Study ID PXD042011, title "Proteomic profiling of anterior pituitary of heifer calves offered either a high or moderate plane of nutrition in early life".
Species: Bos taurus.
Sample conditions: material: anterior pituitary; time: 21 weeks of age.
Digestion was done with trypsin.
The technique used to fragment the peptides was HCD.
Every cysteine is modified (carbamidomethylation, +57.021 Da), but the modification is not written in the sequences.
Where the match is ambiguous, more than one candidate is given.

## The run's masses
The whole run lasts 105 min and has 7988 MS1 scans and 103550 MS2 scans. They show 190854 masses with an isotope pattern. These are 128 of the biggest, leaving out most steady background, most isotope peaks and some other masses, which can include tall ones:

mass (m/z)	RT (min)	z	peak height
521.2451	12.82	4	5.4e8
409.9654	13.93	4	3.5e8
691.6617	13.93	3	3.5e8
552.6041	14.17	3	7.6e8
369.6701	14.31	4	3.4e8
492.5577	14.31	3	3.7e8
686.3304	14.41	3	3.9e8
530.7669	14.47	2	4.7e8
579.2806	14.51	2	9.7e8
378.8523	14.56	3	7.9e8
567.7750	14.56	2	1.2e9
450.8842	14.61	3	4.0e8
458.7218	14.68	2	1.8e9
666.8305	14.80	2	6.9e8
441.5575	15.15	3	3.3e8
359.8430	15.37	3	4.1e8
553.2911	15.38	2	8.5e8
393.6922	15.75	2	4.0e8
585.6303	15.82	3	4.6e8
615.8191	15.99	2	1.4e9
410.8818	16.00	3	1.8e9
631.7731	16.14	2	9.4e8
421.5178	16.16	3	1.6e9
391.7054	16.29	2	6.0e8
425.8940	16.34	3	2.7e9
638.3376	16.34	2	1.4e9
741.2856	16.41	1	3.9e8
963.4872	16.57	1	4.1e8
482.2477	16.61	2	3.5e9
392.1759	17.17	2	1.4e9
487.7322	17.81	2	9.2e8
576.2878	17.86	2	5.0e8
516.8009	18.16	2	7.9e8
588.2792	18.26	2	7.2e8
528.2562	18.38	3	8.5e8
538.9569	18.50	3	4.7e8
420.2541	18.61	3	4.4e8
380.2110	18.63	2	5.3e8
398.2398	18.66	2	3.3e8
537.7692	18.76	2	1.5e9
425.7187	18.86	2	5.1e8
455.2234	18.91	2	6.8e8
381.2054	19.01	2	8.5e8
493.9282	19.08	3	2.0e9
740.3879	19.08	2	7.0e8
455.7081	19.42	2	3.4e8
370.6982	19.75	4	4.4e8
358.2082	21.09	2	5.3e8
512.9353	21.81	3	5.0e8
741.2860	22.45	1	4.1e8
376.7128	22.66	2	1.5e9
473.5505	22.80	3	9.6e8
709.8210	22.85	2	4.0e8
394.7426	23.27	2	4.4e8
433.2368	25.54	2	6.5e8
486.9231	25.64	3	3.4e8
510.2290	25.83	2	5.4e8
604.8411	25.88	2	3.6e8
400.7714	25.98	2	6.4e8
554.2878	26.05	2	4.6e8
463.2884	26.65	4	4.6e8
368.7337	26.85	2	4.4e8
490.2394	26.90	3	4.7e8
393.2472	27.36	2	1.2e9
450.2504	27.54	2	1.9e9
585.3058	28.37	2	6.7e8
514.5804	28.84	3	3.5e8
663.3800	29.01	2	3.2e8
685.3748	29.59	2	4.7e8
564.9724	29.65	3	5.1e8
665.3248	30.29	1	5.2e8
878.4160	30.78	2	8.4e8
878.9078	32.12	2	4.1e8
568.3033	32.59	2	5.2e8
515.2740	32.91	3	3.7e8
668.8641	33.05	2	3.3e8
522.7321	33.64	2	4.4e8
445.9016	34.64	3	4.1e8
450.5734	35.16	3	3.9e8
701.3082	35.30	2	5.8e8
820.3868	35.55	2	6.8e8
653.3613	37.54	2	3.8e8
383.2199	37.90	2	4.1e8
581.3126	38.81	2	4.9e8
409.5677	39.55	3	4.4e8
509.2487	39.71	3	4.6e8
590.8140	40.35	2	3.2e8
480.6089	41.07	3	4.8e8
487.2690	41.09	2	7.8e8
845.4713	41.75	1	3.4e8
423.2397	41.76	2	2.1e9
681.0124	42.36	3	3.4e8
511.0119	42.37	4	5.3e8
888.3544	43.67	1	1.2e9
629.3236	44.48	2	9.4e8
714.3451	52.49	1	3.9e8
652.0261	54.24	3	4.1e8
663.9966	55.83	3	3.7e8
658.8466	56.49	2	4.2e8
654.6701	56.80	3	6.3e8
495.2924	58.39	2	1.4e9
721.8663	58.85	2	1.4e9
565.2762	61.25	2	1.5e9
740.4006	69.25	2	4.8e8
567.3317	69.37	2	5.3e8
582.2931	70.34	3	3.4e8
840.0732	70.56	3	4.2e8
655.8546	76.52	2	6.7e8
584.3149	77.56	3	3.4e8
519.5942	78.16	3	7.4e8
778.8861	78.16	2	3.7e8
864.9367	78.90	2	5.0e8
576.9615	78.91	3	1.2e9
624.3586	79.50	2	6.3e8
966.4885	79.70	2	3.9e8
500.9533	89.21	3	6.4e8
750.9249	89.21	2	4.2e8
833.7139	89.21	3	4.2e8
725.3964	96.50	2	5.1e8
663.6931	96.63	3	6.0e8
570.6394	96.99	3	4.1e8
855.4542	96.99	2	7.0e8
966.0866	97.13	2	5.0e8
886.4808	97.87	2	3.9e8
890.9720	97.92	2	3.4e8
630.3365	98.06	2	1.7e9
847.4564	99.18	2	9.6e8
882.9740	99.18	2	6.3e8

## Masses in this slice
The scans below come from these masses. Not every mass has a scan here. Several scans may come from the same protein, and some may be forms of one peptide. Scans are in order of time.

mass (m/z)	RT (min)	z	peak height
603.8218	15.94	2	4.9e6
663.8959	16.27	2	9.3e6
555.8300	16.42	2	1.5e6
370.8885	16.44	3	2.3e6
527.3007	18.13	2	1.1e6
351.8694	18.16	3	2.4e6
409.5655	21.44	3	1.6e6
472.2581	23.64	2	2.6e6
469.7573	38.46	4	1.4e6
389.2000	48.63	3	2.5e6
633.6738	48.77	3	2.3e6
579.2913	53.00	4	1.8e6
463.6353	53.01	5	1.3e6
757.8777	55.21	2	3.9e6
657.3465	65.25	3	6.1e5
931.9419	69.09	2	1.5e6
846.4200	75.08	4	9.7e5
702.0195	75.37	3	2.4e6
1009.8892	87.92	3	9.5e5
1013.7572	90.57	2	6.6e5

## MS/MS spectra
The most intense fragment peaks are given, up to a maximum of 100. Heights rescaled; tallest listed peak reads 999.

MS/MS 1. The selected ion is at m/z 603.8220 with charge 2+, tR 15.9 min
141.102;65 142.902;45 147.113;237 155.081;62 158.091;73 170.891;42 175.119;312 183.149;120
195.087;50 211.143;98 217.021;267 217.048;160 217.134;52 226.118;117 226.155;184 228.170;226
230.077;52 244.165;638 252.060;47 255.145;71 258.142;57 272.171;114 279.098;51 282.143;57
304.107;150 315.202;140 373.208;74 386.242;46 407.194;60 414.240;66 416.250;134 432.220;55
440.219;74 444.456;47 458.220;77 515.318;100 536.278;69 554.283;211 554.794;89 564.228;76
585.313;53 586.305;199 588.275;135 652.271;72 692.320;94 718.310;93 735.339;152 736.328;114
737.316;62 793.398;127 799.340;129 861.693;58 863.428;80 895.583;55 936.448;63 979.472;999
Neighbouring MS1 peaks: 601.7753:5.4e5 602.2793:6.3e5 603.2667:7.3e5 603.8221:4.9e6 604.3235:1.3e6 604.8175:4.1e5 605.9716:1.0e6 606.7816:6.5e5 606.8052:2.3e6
Assignments: 147.11 (y1 +K); 244.17 (y2 +P); 315.20 (y3 +A); 416.25 (y4 +T); 515.32 (y5 +V); 979.47 (y9); 554.28 (y10(2+) +K); 228.17 (b2 +VK); 692.32 (b6); 226.16 (y2-18); 211.14 (b2-17); 279.10 (int. YD)
Top hit: VKGEYDVTAPK
P(correct): 99%

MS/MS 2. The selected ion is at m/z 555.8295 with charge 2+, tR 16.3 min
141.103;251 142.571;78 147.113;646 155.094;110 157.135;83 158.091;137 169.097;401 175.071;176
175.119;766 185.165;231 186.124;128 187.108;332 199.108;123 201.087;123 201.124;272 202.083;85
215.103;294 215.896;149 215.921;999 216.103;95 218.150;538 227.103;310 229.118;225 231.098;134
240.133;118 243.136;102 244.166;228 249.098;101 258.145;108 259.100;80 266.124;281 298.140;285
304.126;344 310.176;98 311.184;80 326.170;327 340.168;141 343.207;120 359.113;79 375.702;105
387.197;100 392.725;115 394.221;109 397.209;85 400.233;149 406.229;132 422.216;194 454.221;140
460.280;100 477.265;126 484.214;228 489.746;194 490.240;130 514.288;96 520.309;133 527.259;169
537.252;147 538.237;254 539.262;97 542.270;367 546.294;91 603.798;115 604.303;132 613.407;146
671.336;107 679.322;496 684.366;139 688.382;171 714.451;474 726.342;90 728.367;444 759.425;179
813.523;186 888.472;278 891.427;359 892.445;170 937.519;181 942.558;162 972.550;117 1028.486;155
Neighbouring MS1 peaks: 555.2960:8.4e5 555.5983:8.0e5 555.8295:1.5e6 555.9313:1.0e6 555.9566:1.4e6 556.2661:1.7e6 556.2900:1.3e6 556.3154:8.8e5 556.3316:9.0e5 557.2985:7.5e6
Assignments: 147.11 (y1 +K); 244.17 (y2 +P); 613.41 (y5 +IQK); 714.45 (y6 +T); 813.52 (y7 +V); 942.56 (y8 +E); 520.31 (y9(2+) +P); 169.10 (b2 +AP); 298.14 (b3 +E); 397.21 (b4 +V); 141.10 (a2)
Top hit: APEVTIQKPK
P(correct): 99%
Probably mixed in: ERQQHVEAVELEAK (3+, m/z 555.96): 218.15 (y2); 460.28 (y4); 542.27 (b4); 759.43 (y7); 888.47 (y8)

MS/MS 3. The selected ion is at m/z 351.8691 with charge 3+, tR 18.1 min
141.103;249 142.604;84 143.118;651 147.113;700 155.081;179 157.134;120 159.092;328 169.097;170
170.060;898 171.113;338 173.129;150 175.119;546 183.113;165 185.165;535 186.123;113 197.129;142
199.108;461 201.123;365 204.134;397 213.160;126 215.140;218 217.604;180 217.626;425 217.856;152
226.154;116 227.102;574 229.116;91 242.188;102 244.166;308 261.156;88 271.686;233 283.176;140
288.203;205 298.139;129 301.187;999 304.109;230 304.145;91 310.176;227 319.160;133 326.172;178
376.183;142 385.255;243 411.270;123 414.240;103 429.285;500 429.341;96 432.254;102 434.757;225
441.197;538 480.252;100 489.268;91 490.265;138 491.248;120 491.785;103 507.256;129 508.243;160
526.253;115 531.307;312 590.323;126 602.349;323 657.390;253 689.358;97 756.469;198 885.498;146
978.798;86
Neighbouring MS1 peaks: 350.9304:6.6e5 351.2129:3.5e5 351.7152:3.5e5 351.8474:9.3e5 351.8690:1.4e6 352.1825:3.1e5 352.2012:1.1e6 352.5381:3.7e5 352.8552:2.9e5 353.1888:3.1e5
Assignments: 147.11 (y1 +K); 244.17 (y2 +P); 301.19 (y3 +G); 429.29 (y4 +K); 271.69 (y5(2+) +I); 657.39 (y6 +D); 756.47 (y7 +V); 885.50 (y8 +E); 491.79 (y9(2+) +P); 169.10 (b2 +AP); 298.14 (b3 +E); 226.15 (y2-18); 283.18 (y3-18); 411.27 (y4-18); 141.10 (a2); 326.17 (int. PEV); 441.20 (int. PEVD)
Top hit: APEVDIKGPK
P(correct): 99%

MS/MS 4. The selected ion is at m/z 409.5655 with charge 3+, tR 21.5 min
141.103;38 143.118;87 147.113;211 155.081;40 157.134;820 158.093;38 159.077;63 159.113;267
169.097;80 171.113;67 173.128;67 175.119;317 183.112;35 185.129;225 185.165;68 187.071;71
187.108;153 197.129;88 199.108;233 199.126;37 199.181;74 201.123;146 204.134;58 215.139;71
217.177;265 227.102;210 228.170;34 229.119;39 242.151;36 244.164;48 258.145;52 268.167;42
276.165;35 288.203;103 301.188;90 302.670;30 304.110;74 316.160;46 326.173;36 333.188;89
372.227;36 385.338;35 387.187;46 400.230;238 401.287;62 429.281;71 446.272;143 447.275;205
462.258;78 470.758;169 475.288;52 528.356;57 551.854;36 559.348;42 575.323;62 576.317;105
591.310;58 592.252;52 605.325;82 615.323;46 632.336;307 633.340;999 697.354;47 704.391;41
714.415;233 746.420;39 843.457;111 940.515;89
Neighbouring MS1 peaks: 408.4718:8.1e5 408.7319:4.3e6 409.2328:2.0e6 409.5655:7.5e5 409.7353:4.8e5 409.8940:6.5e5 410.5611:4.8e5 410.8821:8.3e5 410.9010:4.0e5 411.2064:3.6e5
Assignments: 147.11 (y1 +K); 244.16 (y2 +P); 301.19 (y3 +G); 429.28 (y4 +K); 528.36 (y5 +V); 714.42 (y7 +AD); 843.46 (y8 +E); 940.52 (y9 +P); 470.76 (y9(2+)); 187.11 (b2 +VS); 169.10 (b2-18); 268.17 (b3-18); 159.11 (a2)
Top hit: VSVPEADVKGPK selected as M+1
P(correct): 99%

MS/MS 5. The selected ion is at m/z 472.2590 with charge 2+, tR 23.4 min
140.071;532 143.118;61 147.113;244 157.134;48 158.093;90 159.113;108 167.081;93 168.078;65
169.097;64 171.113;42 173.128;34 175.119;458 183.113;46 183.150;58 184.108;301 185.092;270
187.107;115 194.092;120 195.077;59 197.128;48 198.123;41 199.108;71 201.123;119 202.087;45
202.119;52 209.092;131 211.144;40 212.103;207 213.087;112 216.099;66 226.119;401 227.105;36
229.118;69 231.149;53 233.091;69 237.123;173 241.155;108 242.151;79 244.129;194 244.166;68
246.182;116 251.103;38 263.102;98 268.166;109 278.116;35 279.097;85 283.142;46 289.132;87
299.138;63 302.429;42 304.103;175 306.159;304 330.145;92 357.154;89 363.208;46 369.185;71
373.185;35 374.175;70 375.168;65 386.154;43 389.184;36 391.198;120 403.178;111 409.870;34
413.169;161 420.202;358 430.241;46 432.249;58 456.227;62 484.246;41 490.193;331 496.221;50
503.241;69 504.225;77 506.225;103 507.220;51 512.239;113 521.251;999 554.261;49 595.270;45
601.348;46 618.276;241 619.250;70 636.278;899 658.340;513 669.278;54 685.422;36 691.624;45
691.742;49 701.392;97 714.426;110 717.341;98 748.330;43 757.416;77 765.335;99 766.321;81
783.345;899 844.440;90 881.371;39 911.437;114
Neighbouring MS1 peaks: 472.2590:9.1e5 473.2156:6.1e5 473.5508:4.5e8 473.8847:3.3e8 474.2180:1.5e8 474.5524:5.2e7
Assignments: 147.11 (y1 +K); 246.18 (y2 +V); 432.25 (y4 +AD); 658.34 (y6 +PE); 757.42 (y7 +V); 844.44 (y8 +S); 187.11 (b2 +VS); 169.10 (b2-18); 268.17 (b3-18); 159.11 (a2)
Top hit: VSVPEADVK
P(correct): 90%

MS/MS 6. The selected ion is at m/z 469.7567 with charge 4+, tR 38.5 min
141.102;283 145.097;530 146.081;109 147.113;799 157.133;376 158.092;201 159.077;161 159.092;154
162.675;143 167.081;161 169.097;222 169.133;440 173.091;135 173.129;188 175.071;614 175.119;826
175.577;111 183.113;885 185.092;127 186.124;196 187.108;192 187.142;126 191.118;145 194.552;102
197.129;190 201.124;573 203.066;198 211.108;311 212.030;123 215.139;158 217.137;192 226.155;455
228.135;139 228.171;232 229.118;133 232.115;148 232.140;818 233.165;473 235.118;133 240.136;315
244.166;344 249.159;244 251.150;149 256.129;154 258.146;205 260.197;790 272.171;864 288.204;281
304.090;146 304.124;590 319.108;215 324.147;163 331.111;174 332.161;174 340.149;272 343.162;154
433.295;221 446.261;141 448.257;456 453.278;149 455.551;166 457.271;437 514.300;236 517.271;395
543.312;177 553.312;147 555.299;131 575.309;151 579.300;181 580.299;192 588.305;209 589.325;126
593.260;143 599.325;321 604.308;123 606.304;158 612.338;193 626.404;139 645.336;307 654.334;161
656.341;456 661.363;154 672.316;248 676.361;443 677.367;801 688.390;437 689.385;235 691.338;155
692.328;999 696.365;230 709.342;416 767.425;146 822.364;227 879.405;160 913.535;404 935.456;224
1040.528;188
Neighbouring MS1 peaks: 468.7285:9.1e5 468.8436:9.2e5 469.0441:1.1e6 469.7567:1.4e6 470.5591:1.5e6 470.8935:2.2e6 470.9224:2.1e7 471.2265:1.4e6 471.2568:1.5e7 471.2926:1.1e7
Relative to scan 1, this peptide measures about 669.37 Da heavier. Recurring here: that scan's b2, b6 and y1. Shifted by that mass: scan 1's y2 to 913.54 (y8 here).
Assignments: 147.11 (y1 +K); 260.20 (y2 +L); 446.26 (y4 +GE); 575.31 (y5 +E); 688.39 (y6 +L); 913.54 (y8 +PK); 457.27 (y8(2+)); 543.31 (y10(2+) +TA); 228.17 (b2 +VK); 692.33 (b6)
Top hit: VKGEYDVTAPKLEGELK
P(correct): 99%

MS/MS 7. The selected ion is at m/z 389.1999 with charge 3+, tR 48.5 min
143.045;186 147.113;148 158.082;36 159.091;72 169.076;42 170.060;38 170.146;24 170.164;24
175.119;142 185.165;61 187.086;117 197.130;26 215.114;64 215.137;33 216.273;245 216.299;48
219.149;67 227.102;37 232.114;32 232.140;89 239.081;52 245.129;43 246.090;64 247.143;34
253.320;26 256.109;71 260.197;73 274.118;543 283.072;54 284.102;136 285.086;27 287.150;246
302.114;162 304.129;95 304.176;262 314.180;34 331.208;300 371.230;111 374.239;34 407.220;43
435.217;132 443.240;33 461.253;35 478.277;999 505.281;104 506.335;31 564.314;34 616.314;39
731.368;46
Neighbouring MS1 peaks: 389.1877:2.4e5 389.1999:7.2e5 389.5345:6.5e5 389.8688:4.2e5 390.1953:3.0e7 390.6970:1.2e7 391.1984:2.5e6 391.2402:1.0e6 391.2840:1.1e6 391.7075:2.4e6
Assignments: 147.11 (y1 +K); 260.20 (y2 +I); 374.24 (y3 +N); 505.28 (y4 +M); 731.37 (y6 +PE); 304.18 (b2 +FR); 435.22 (b3 +M); 616.31 (y5-18); 287.15 (b2-17); 407.22 (a3)
Top hit: FRMPEMNIK
P(correct): 99%

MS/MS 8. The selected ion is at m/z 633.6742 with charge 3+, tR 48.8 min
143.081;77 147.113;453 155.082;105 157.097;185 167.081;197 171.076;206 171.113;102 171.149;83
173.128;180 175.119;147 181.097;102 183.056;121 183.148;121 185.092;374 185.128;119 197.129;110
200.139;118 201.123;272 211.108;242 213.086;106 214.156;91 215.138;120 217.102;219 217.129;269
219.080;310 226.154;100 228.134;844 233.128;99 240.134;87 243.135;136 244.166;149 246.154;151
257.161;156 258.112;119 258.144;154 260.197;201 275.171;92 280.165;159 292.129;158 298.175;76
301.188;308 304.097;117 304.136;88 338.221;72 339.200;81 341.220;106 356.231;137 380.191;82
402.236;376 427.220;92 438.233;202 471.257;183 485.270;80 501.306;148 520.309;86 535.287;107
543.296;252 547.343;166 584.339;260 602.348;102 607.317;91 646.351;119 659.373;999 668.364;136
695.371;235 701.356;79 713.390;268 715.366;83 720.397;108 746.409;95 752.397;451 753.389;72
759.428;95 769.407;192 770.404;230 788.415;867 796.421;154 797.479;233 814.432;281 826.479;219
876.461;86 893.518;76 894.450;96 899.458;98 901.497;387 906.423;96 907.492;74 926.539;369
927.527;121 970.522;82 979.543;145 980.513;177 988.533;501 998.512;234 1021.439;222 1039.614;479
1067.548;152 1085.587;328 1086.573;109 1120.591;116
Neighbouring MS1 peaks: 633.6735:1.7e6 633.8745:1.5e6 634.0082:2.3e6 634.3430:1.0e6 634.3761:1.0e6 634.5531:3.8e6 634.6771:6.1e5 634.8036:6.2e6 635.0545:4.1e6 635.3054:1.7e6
Assignments: 147.11 (y1 +K); 244.17 (y2 +P); 301.19 (y3 +G); 402.24 (y4 +T); 501.31 (y5 +V); 602.35 (y6 +T); 659.37 (y7 +G); 788.42 (y8 +E); 901.50 (y9 +L); 988.53 (y10 +S); 1085.59 (y11 +P); 543.30 (y11(2+)); 257.16 (b3 +GAK); 356.23 (b4 +V); 471.26 (b5 +D); 584.34 (b6 +I); 713.39 (b7 +E); 814.43 (b8 +T); 998.51 (b10 +PS); 226.15 (y2-18); 770.40 (y8-18); 970.52 (y10-18); 240.13 (b3-17); 338.22 (b4-18); 339.20 (b4-17); 695.37 (b7-18); 796.42 (b8-18); 894.45 (b9-17); 980.51 (b10-18); 258.14 (int. GTV); 280.17 (int. PSL-18); 298.18 (int. PSL); 427.22 (int. PSLE)
Top hit: GAKVDIETPSLEGTVTGPK
P(correct): 99%

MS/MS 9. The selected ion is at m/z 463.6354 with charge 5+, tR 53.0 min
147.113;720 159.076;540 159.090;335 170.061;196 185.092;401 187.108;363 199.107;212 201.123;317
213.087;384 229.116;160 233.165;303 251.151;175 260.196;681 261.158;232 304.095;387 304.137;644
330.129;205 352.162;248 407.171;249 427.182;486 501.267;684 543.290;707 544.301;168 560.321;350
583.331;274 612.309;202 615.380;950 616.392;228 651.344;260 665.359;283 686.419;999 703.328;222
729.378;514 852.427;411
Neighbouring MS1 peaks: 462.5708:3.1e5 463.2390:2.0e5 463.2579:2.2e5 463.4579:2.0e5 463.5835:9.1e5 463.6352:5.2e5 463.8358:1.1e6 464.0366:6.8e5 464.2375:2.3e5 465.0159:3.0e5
Assignments: 147.11 (y1 +K); 260.20 (y2 +L); 583.33 (y4 +WH); 852.43 (y7 +GPD); 159.08 (b2 +SA); 501.27 (b5 +KVD); 729.38 (b7 +ID); 330.13 (int. DVD); 352.16 (int. DVH); 427.18 (int. PDVD); 159.09 (immonium W)
Top hit: SAKVDIDAPDVDVHGPDWHLK
P(correct): 90%

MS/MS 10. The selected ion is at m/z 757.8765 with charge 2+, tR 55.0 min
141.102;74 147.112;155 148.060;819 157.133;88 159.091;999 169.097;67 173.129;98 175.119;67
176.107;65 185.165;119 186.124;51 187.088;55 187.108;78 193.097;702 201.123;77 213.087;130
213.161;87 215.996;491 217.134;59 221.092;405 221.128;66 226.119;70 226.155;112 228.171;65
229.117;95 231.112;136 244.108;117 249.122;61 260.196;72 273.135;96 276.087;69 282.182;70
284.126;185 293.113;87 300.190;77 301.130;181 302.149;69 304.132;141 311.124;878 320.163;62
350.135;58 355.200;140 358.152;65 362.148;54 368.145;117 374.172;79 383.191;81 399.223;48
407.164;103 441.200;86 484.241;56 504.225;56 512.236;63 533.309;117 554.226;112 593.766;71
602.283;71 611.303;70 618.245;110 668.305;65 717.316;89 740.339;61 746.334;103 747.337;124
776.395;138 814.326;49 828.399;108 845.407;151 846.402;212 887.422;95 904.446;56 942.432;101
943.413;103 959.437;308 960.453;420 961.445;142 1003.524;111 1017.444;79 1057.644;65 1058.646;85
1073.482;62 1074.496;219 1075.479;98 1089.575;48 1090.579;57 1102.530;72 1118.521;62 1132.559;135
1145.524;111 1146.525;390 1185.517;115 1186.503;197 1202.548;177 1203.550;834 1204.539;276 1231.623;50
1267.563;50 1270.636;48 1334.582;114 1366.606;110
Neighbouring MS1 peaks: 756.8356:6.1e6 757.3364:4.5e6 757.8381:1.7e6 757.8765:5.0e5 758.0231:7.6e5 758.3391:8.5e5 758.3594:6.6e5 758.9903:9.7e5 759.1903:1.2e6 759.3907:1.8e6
Assignments: 147.11 (y1 +K); 260.20 (y2 +L); 533.31 (y4 +WS); 776.40 (y7 +GAD); 904.45 (y8 +Q); 1003.52 (y9 +V); 1132.56 (y10 +E); 1231.62 (y11 +V); 169.10 (b2 +AP); 284.13 (b3 +D); 383.19 (b4 +V); 512.24 (b5 +E); 611.30 (b6 +V); 887.42 (y8-17); 141.10 (a2); 355.20 (a4); 484.24 (a5); 159.09 (immonium W)
Top hit: APDVEVQGADWSLK
P(correct): 99%

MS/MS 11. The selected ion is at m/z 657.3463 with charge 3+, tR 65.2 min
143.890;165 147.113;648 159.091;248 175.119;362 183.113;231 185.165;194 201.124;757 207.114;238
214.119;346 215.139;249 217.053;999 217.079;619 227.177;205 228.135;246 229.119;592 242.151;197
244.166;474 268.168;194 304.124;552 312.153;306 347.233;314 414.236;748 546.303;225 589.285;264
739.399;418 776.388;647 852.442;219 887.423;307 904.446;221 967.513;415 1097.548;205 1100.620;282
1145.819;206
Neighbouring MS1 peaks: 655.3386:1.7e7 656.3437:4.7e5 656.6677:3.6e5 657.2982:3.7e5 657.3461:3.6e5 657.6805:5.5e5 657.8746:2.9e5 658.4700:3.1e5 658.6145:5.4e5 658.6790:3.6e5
Relative to scan 10, this peptide measures about 455.28 Da heavier. Shared peaks include scan 10's y1, y7 and y8. Shifted by that mass: scan 10's b3 to 739.40 (b7 here), b5 to 967.51 (b9 here).
Assignments: 147.11 (y1 +K); 347.23 (y3 +SL); 776.39 (y7); 904.45 (y8 +Q); 229.12 (b2 +LD); 739.40 (b7); 967.51 (b9 +VE); 887.42 (y8-17); 201.12 (a2); 312.15 (int. PDV); 414.24 (int. DVKA); 159.09 (immonium W)
Top hit: LDVKAPDVEVQGADWSLK
P(correct): 90%

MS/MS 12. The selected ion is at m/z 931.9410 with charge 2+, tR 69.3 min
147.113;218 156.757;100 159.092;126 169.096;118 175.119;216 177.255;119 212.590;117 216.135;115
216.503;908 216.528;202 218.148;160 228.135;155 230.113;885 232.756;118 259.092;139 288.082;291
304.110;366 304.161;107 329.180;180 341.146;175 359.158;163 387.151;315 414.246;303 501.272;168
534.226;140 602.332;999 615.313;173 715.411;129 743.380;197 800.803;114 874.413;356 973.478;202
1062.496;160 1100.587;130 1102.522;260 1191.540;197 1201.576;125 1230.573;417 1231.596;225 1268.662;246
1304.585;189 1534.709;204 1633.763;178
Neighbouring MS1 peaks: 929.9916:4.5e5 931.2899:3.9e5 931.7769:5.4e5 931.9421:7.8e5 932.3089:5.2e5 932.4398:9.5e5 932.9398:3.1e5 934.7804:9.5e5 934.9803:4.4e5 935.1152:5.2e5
Assignments: 175.12 (y1 +R); 414.25 (y4 +PAA); 501.27 (y5 +S); 615.31 (y6 +N); 743.38 (y7 +Q); 874.41 (y8 +M); 973.48 (y9 +V); 1102.52 (y10 +E); 1230.57 (y11 +Q); 288.08 (b3 +DDG); 387.15 (b4 +V); 534.23 (b5 +F)
Top hit: DDGVFVQEVMQNSPAAR
P(correct): 99%
Probably mixed in: TQVTELEDELTAAEDAK (2+, m/z 931.95): 147.11 (y1); 218.15 (y2); 230.11 (b2); 329.18 (b3); 1062.50 (y10); 1534.71 (y14); 1633.76 (y15)

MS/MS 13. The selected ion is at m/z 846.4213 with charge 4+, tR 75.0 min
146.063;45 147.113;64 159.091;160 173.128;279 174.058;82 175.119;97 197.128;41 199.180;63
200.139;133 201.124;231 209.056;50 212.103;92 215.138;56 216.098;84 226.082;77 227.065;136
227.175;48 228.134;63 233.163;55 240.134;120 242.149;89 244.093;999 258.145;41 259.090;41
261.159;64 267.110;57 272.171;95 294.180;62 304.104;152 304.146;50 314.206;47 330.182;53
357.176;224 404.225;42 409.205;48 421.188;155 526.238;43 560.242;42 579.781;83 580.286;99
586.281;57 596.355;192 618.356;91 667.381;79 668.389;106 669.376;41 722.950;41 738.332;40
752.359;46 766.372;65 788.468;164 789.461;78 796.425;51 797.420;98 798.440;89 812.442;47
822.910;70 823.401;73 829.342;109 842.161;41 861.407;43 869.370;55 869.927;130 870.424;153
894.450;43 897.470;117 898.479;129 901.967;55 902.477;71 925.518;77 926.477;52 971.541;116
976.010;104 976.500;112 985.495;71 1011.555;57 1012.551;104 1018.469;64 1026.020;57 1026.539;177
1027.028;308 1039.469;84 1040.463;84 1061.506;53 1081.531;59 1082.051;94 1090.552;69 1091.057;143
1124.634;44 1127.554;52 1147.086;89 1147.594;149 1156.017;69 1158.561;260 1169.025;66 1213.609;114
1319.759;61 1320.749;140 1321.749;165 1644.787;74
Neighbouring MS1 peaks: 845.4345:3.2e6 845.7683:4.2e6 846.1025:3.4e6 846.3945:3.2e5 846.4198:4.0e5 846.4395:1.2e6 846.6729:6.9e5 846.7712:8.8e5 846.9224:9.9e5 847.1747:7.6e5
Assignments: 175.12 (y1 +R); 404.23 (y3 +TQ); 618.36 (y5 +TI); 788.47 (y7 +GL); 925.52 (y8 +H); 1012.55 (y9 +S); 1213.61 (y12 +GSG); 869.93 (y16(2+)); 580.29 (y16(3+)); 926.48 (y17(2+) +L); 174.06 (b1 +[Acetyl]-M); 216.10 (b3(2+) +EK); 560.24 (b4 +E); 766.37 (b12(2+)); 1644.79 (b13 +L); 822.91 (b13(2+)); 861.41 (y16-17(2+)); 146.06 (a1); 842.16 (precursor-17(4+)); 159.09 (immonium W); 870.42 (y16(2+) 13C)
Top hit: [Acetyl]-MEKEEETTRELLLPNWQGSGSHGLTITQR
P(correct): 90%
Probably mixed in: DQLQTFSEEHPVLLTEAPLNPR (3+, m/z 845.44): 244.09 (b2); 272.17 (y2); 357.18 (b3); 586.28 (b5); 596.36 (y5); 796.43 (y7); 1319.76 (y12)

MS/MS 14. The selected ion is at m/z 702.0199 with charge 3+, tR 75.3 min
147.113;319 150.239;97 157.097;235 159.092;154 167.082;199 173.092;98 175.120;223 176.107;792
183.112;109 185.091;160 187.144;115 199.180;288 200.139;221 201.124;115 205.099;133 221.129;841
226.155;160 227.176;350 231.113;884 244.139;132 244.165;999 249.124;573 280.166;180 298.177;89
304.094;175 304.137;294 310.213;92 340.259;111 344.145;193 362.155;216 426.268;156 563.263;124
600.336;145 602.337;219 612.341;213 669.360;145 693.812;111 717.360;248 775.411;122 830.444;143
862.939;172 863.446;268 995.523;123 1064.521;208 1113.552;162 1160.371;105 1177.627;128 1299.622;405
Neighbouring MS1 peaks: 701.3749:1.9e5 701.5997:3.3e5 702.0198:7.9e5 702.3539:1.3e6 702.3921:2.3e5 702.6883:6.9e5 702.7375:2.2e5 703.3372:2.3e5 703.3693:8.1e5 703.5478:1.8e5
Assignments: 147.11 (y1 +K); 244.17 (y2 +P); 602.34 (y5 +MNL); 717.36 (y6 +D); 830.44 (y7 +L); 1113.55 (y10 +GPE); 1299.62 (y12 +GE); 862.94 (y16(2+)); 249.12 (b2 +FT); 226.16 (y2-18); 231.11 (b2-18); 362.16 (b3-18); 221.13 (a2); 157.10 (int. PS-28); 167.08 (int. PS-18); 183.11 (int. SL-18); 185.09 (int. PS); 201.12 (int. SL); 280.17 (int. PSL-18); 298.18 (int. PSL); 426.27 (int. PSLK); 863.45 (y16(2+) 13C)
Top hit: FTMPSLKGEGPELDMNLPK
P(correct): 99%

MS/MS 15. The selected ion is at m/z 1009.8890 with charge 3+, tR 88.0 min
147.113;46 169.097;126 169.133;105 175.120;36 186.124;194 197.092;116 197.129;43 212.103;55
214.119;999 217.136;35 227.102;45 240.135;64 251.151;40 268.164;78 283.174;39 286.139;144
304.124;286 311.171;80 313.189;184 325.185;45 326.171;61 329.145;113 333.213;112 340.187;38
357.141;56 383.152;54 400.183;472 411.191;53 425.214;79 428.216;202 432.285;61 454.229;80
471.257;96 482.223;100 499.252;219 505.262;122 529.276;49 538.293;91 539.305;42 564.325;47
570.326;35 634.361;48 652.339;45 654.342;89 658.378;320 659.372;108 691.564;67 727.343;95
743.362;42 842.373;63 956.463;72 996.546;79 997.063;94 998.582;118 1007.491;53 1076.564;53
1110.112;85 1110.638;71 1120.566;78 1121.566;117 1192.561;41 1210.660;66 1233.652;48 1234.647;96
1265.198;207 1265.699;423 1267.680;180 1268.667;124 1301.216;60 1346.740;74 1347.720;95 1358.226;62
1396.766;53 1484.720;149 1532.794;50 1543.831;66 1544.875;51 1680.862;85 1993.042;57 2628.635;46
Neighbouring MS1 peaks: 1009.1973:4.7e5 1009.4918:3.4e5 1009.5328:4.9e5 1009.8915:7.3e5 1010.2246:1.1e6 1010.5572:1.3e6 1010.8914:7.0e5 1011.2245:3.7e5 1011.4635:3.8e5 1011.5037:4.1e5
Assignments: 147.11 (y1 +K); 333.21 (y3 +SV); 432.29 (y4 +V); 658.38 (y6 +PE); 998.58 (y9 +VQL); 1210.66 (y11 +PD); 1267.68 (y12 +G); 634.36 (y12(2+)); 996.55 (y20(2+)); 1110.11 (y22(2+) +NI); 1265.20 (y25(2+) +PNV); 1358.23 (y27(2+) +DA); 214.12 (b2 +VN); 313.19 (b3 +V); 428.22 (b4 +D); 499.25 (b5 +A); 197.09 (b2-17); 411.19 (b4-17); 482.22 (b5-17); 1120.57 (b23-17(2+)); 186.12 (a2); 471.26 (a5); 169.10 (int. AP); 212.10 (int. PN); 227.10 (int. PE); 283.17 (int. KGP); 286.14 (int. VDA); 311.17 (int. PNV); 326.17 (int. PEV); 329.15 (int. NVD); 340.19 (int. LPE); 400.18 (int. NVDA); 425.21 (int. PNVN); 1265.70 (y25(2+) 13C)
Top hit: VNVDAPNVNIGGLAANLKGPDVQLPEVSVK
P(correct): 90%

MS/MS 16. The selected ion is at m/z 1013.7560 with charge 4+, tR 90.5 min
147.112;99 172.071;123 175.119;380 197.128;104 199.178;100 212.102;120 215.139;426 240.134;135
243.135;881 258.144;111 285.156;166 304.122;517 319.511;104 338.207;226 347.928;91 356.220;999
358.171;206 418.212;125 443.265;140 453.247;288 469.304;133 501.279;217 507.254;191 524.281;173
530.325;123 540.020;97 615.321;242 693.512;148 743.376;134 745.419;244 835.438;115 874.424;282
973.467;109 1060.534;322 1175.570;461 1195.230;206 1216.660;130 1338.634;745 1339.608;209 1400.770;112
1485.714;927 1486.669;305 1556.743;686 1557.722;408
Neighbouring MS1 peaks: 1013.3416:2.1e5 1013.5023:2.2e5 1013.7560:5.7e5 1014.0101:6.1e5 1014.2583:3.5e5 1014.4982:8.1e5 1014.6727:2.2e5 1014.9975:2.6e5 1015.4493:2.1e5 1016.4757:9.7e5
Assignments: 175.12 (y1 +R); 501.28 (y5); 615.32 (y6 +N); 743.38 (y7 +Q); 874.42 (y8 +M); 243.14 (b2 +EL); 356.22 (b3 +L); 469.30 (b4 +L); 338.21 (b3-18); 215.14 (a2); 240.13 (int. PAA)
Top hit: ELLLPNWQGSGSHGLTITQRDDGVFVQEVMQNSPAAR selected as M+1
P(correct): 35%
Other candidates: ELLLPN[Deamidated]WQGSGSHGLTITQRDDGVFVQEVMQNSPAAR (prob. 10%)
A deamidated peptide is hard to tell from a heavier isotope of the unmodified one.

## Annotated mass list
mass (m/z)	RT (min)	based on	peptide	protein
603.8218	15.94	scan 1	VKGEYDVTAPK	AHNAK
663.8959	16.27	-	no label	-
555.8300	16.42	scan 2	APEVTIQKPK	AHNAK
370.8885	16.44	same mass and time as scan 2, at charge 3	APEVTIQKPK	AHNAK
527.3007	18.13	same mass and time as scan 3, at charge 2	APEVDIKGPK	AHNAK
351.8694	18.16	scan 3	APEVDIKGPK	AHNAK
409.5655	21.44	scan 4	VSVPEADVKGPK selected as M+1	AHNAK
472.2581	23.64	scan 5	VSVPEADVK	AHNAK
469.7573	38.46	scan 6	VKGEYDVTAPKLEGELK	AHNAK
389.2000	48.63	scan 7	FRMPEMNIK	AHNAK
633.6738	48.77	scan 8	GAKVDIETPSLEGTVTGPK	AHNAK
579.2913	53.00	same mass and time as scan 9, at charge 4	SAKVDIDAPDVDVHGPDWHLK	AHNAK
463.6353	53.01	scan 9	SAKVDIDAPDVDVHGPDWHLK	AHNAK
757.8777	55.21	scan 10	APDVEVQGADWSLK	AHNAK
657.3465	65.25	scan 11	LDVKAPDVEVQGADWSLK	AHNAK
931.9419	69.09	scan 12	DDGVFVQEVMQNSPAAR	AHNAK
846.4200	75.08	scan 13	[Acetyl]-MEKEEETTRELLLPNWQGSGSHGLTITQR	AHNAK
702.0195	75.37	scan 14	FTMPSLKGEGPELDMNLPK	AHNAK
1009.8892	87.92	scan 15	VNVDAPNVNIGGLAANLKGPDVQLPEVSVK	AHNAK
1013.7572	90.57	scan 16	ELLLPNWQGSGSHGLTITQRDDGVFVQEVMQNSPAAR selected as M+1 (only a guess)	AHNAK, if the peptide is right

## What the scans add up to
- Scans 1, 2, 3, 4, 5, 6, 7, 8, 9, 10, 11, 12, 13, 14 and 15: 15 peptides of AHNAK nucleoprotein (AHNAK, A0A3Q1NE82). These scans cover residues 1-46, 492-501, 540-558, 600-611, 666-695, 713-729, 858-878, 936-944, 1008-1026 and 1100-1127 of its 5640 residues. Scan 16 may belong here too.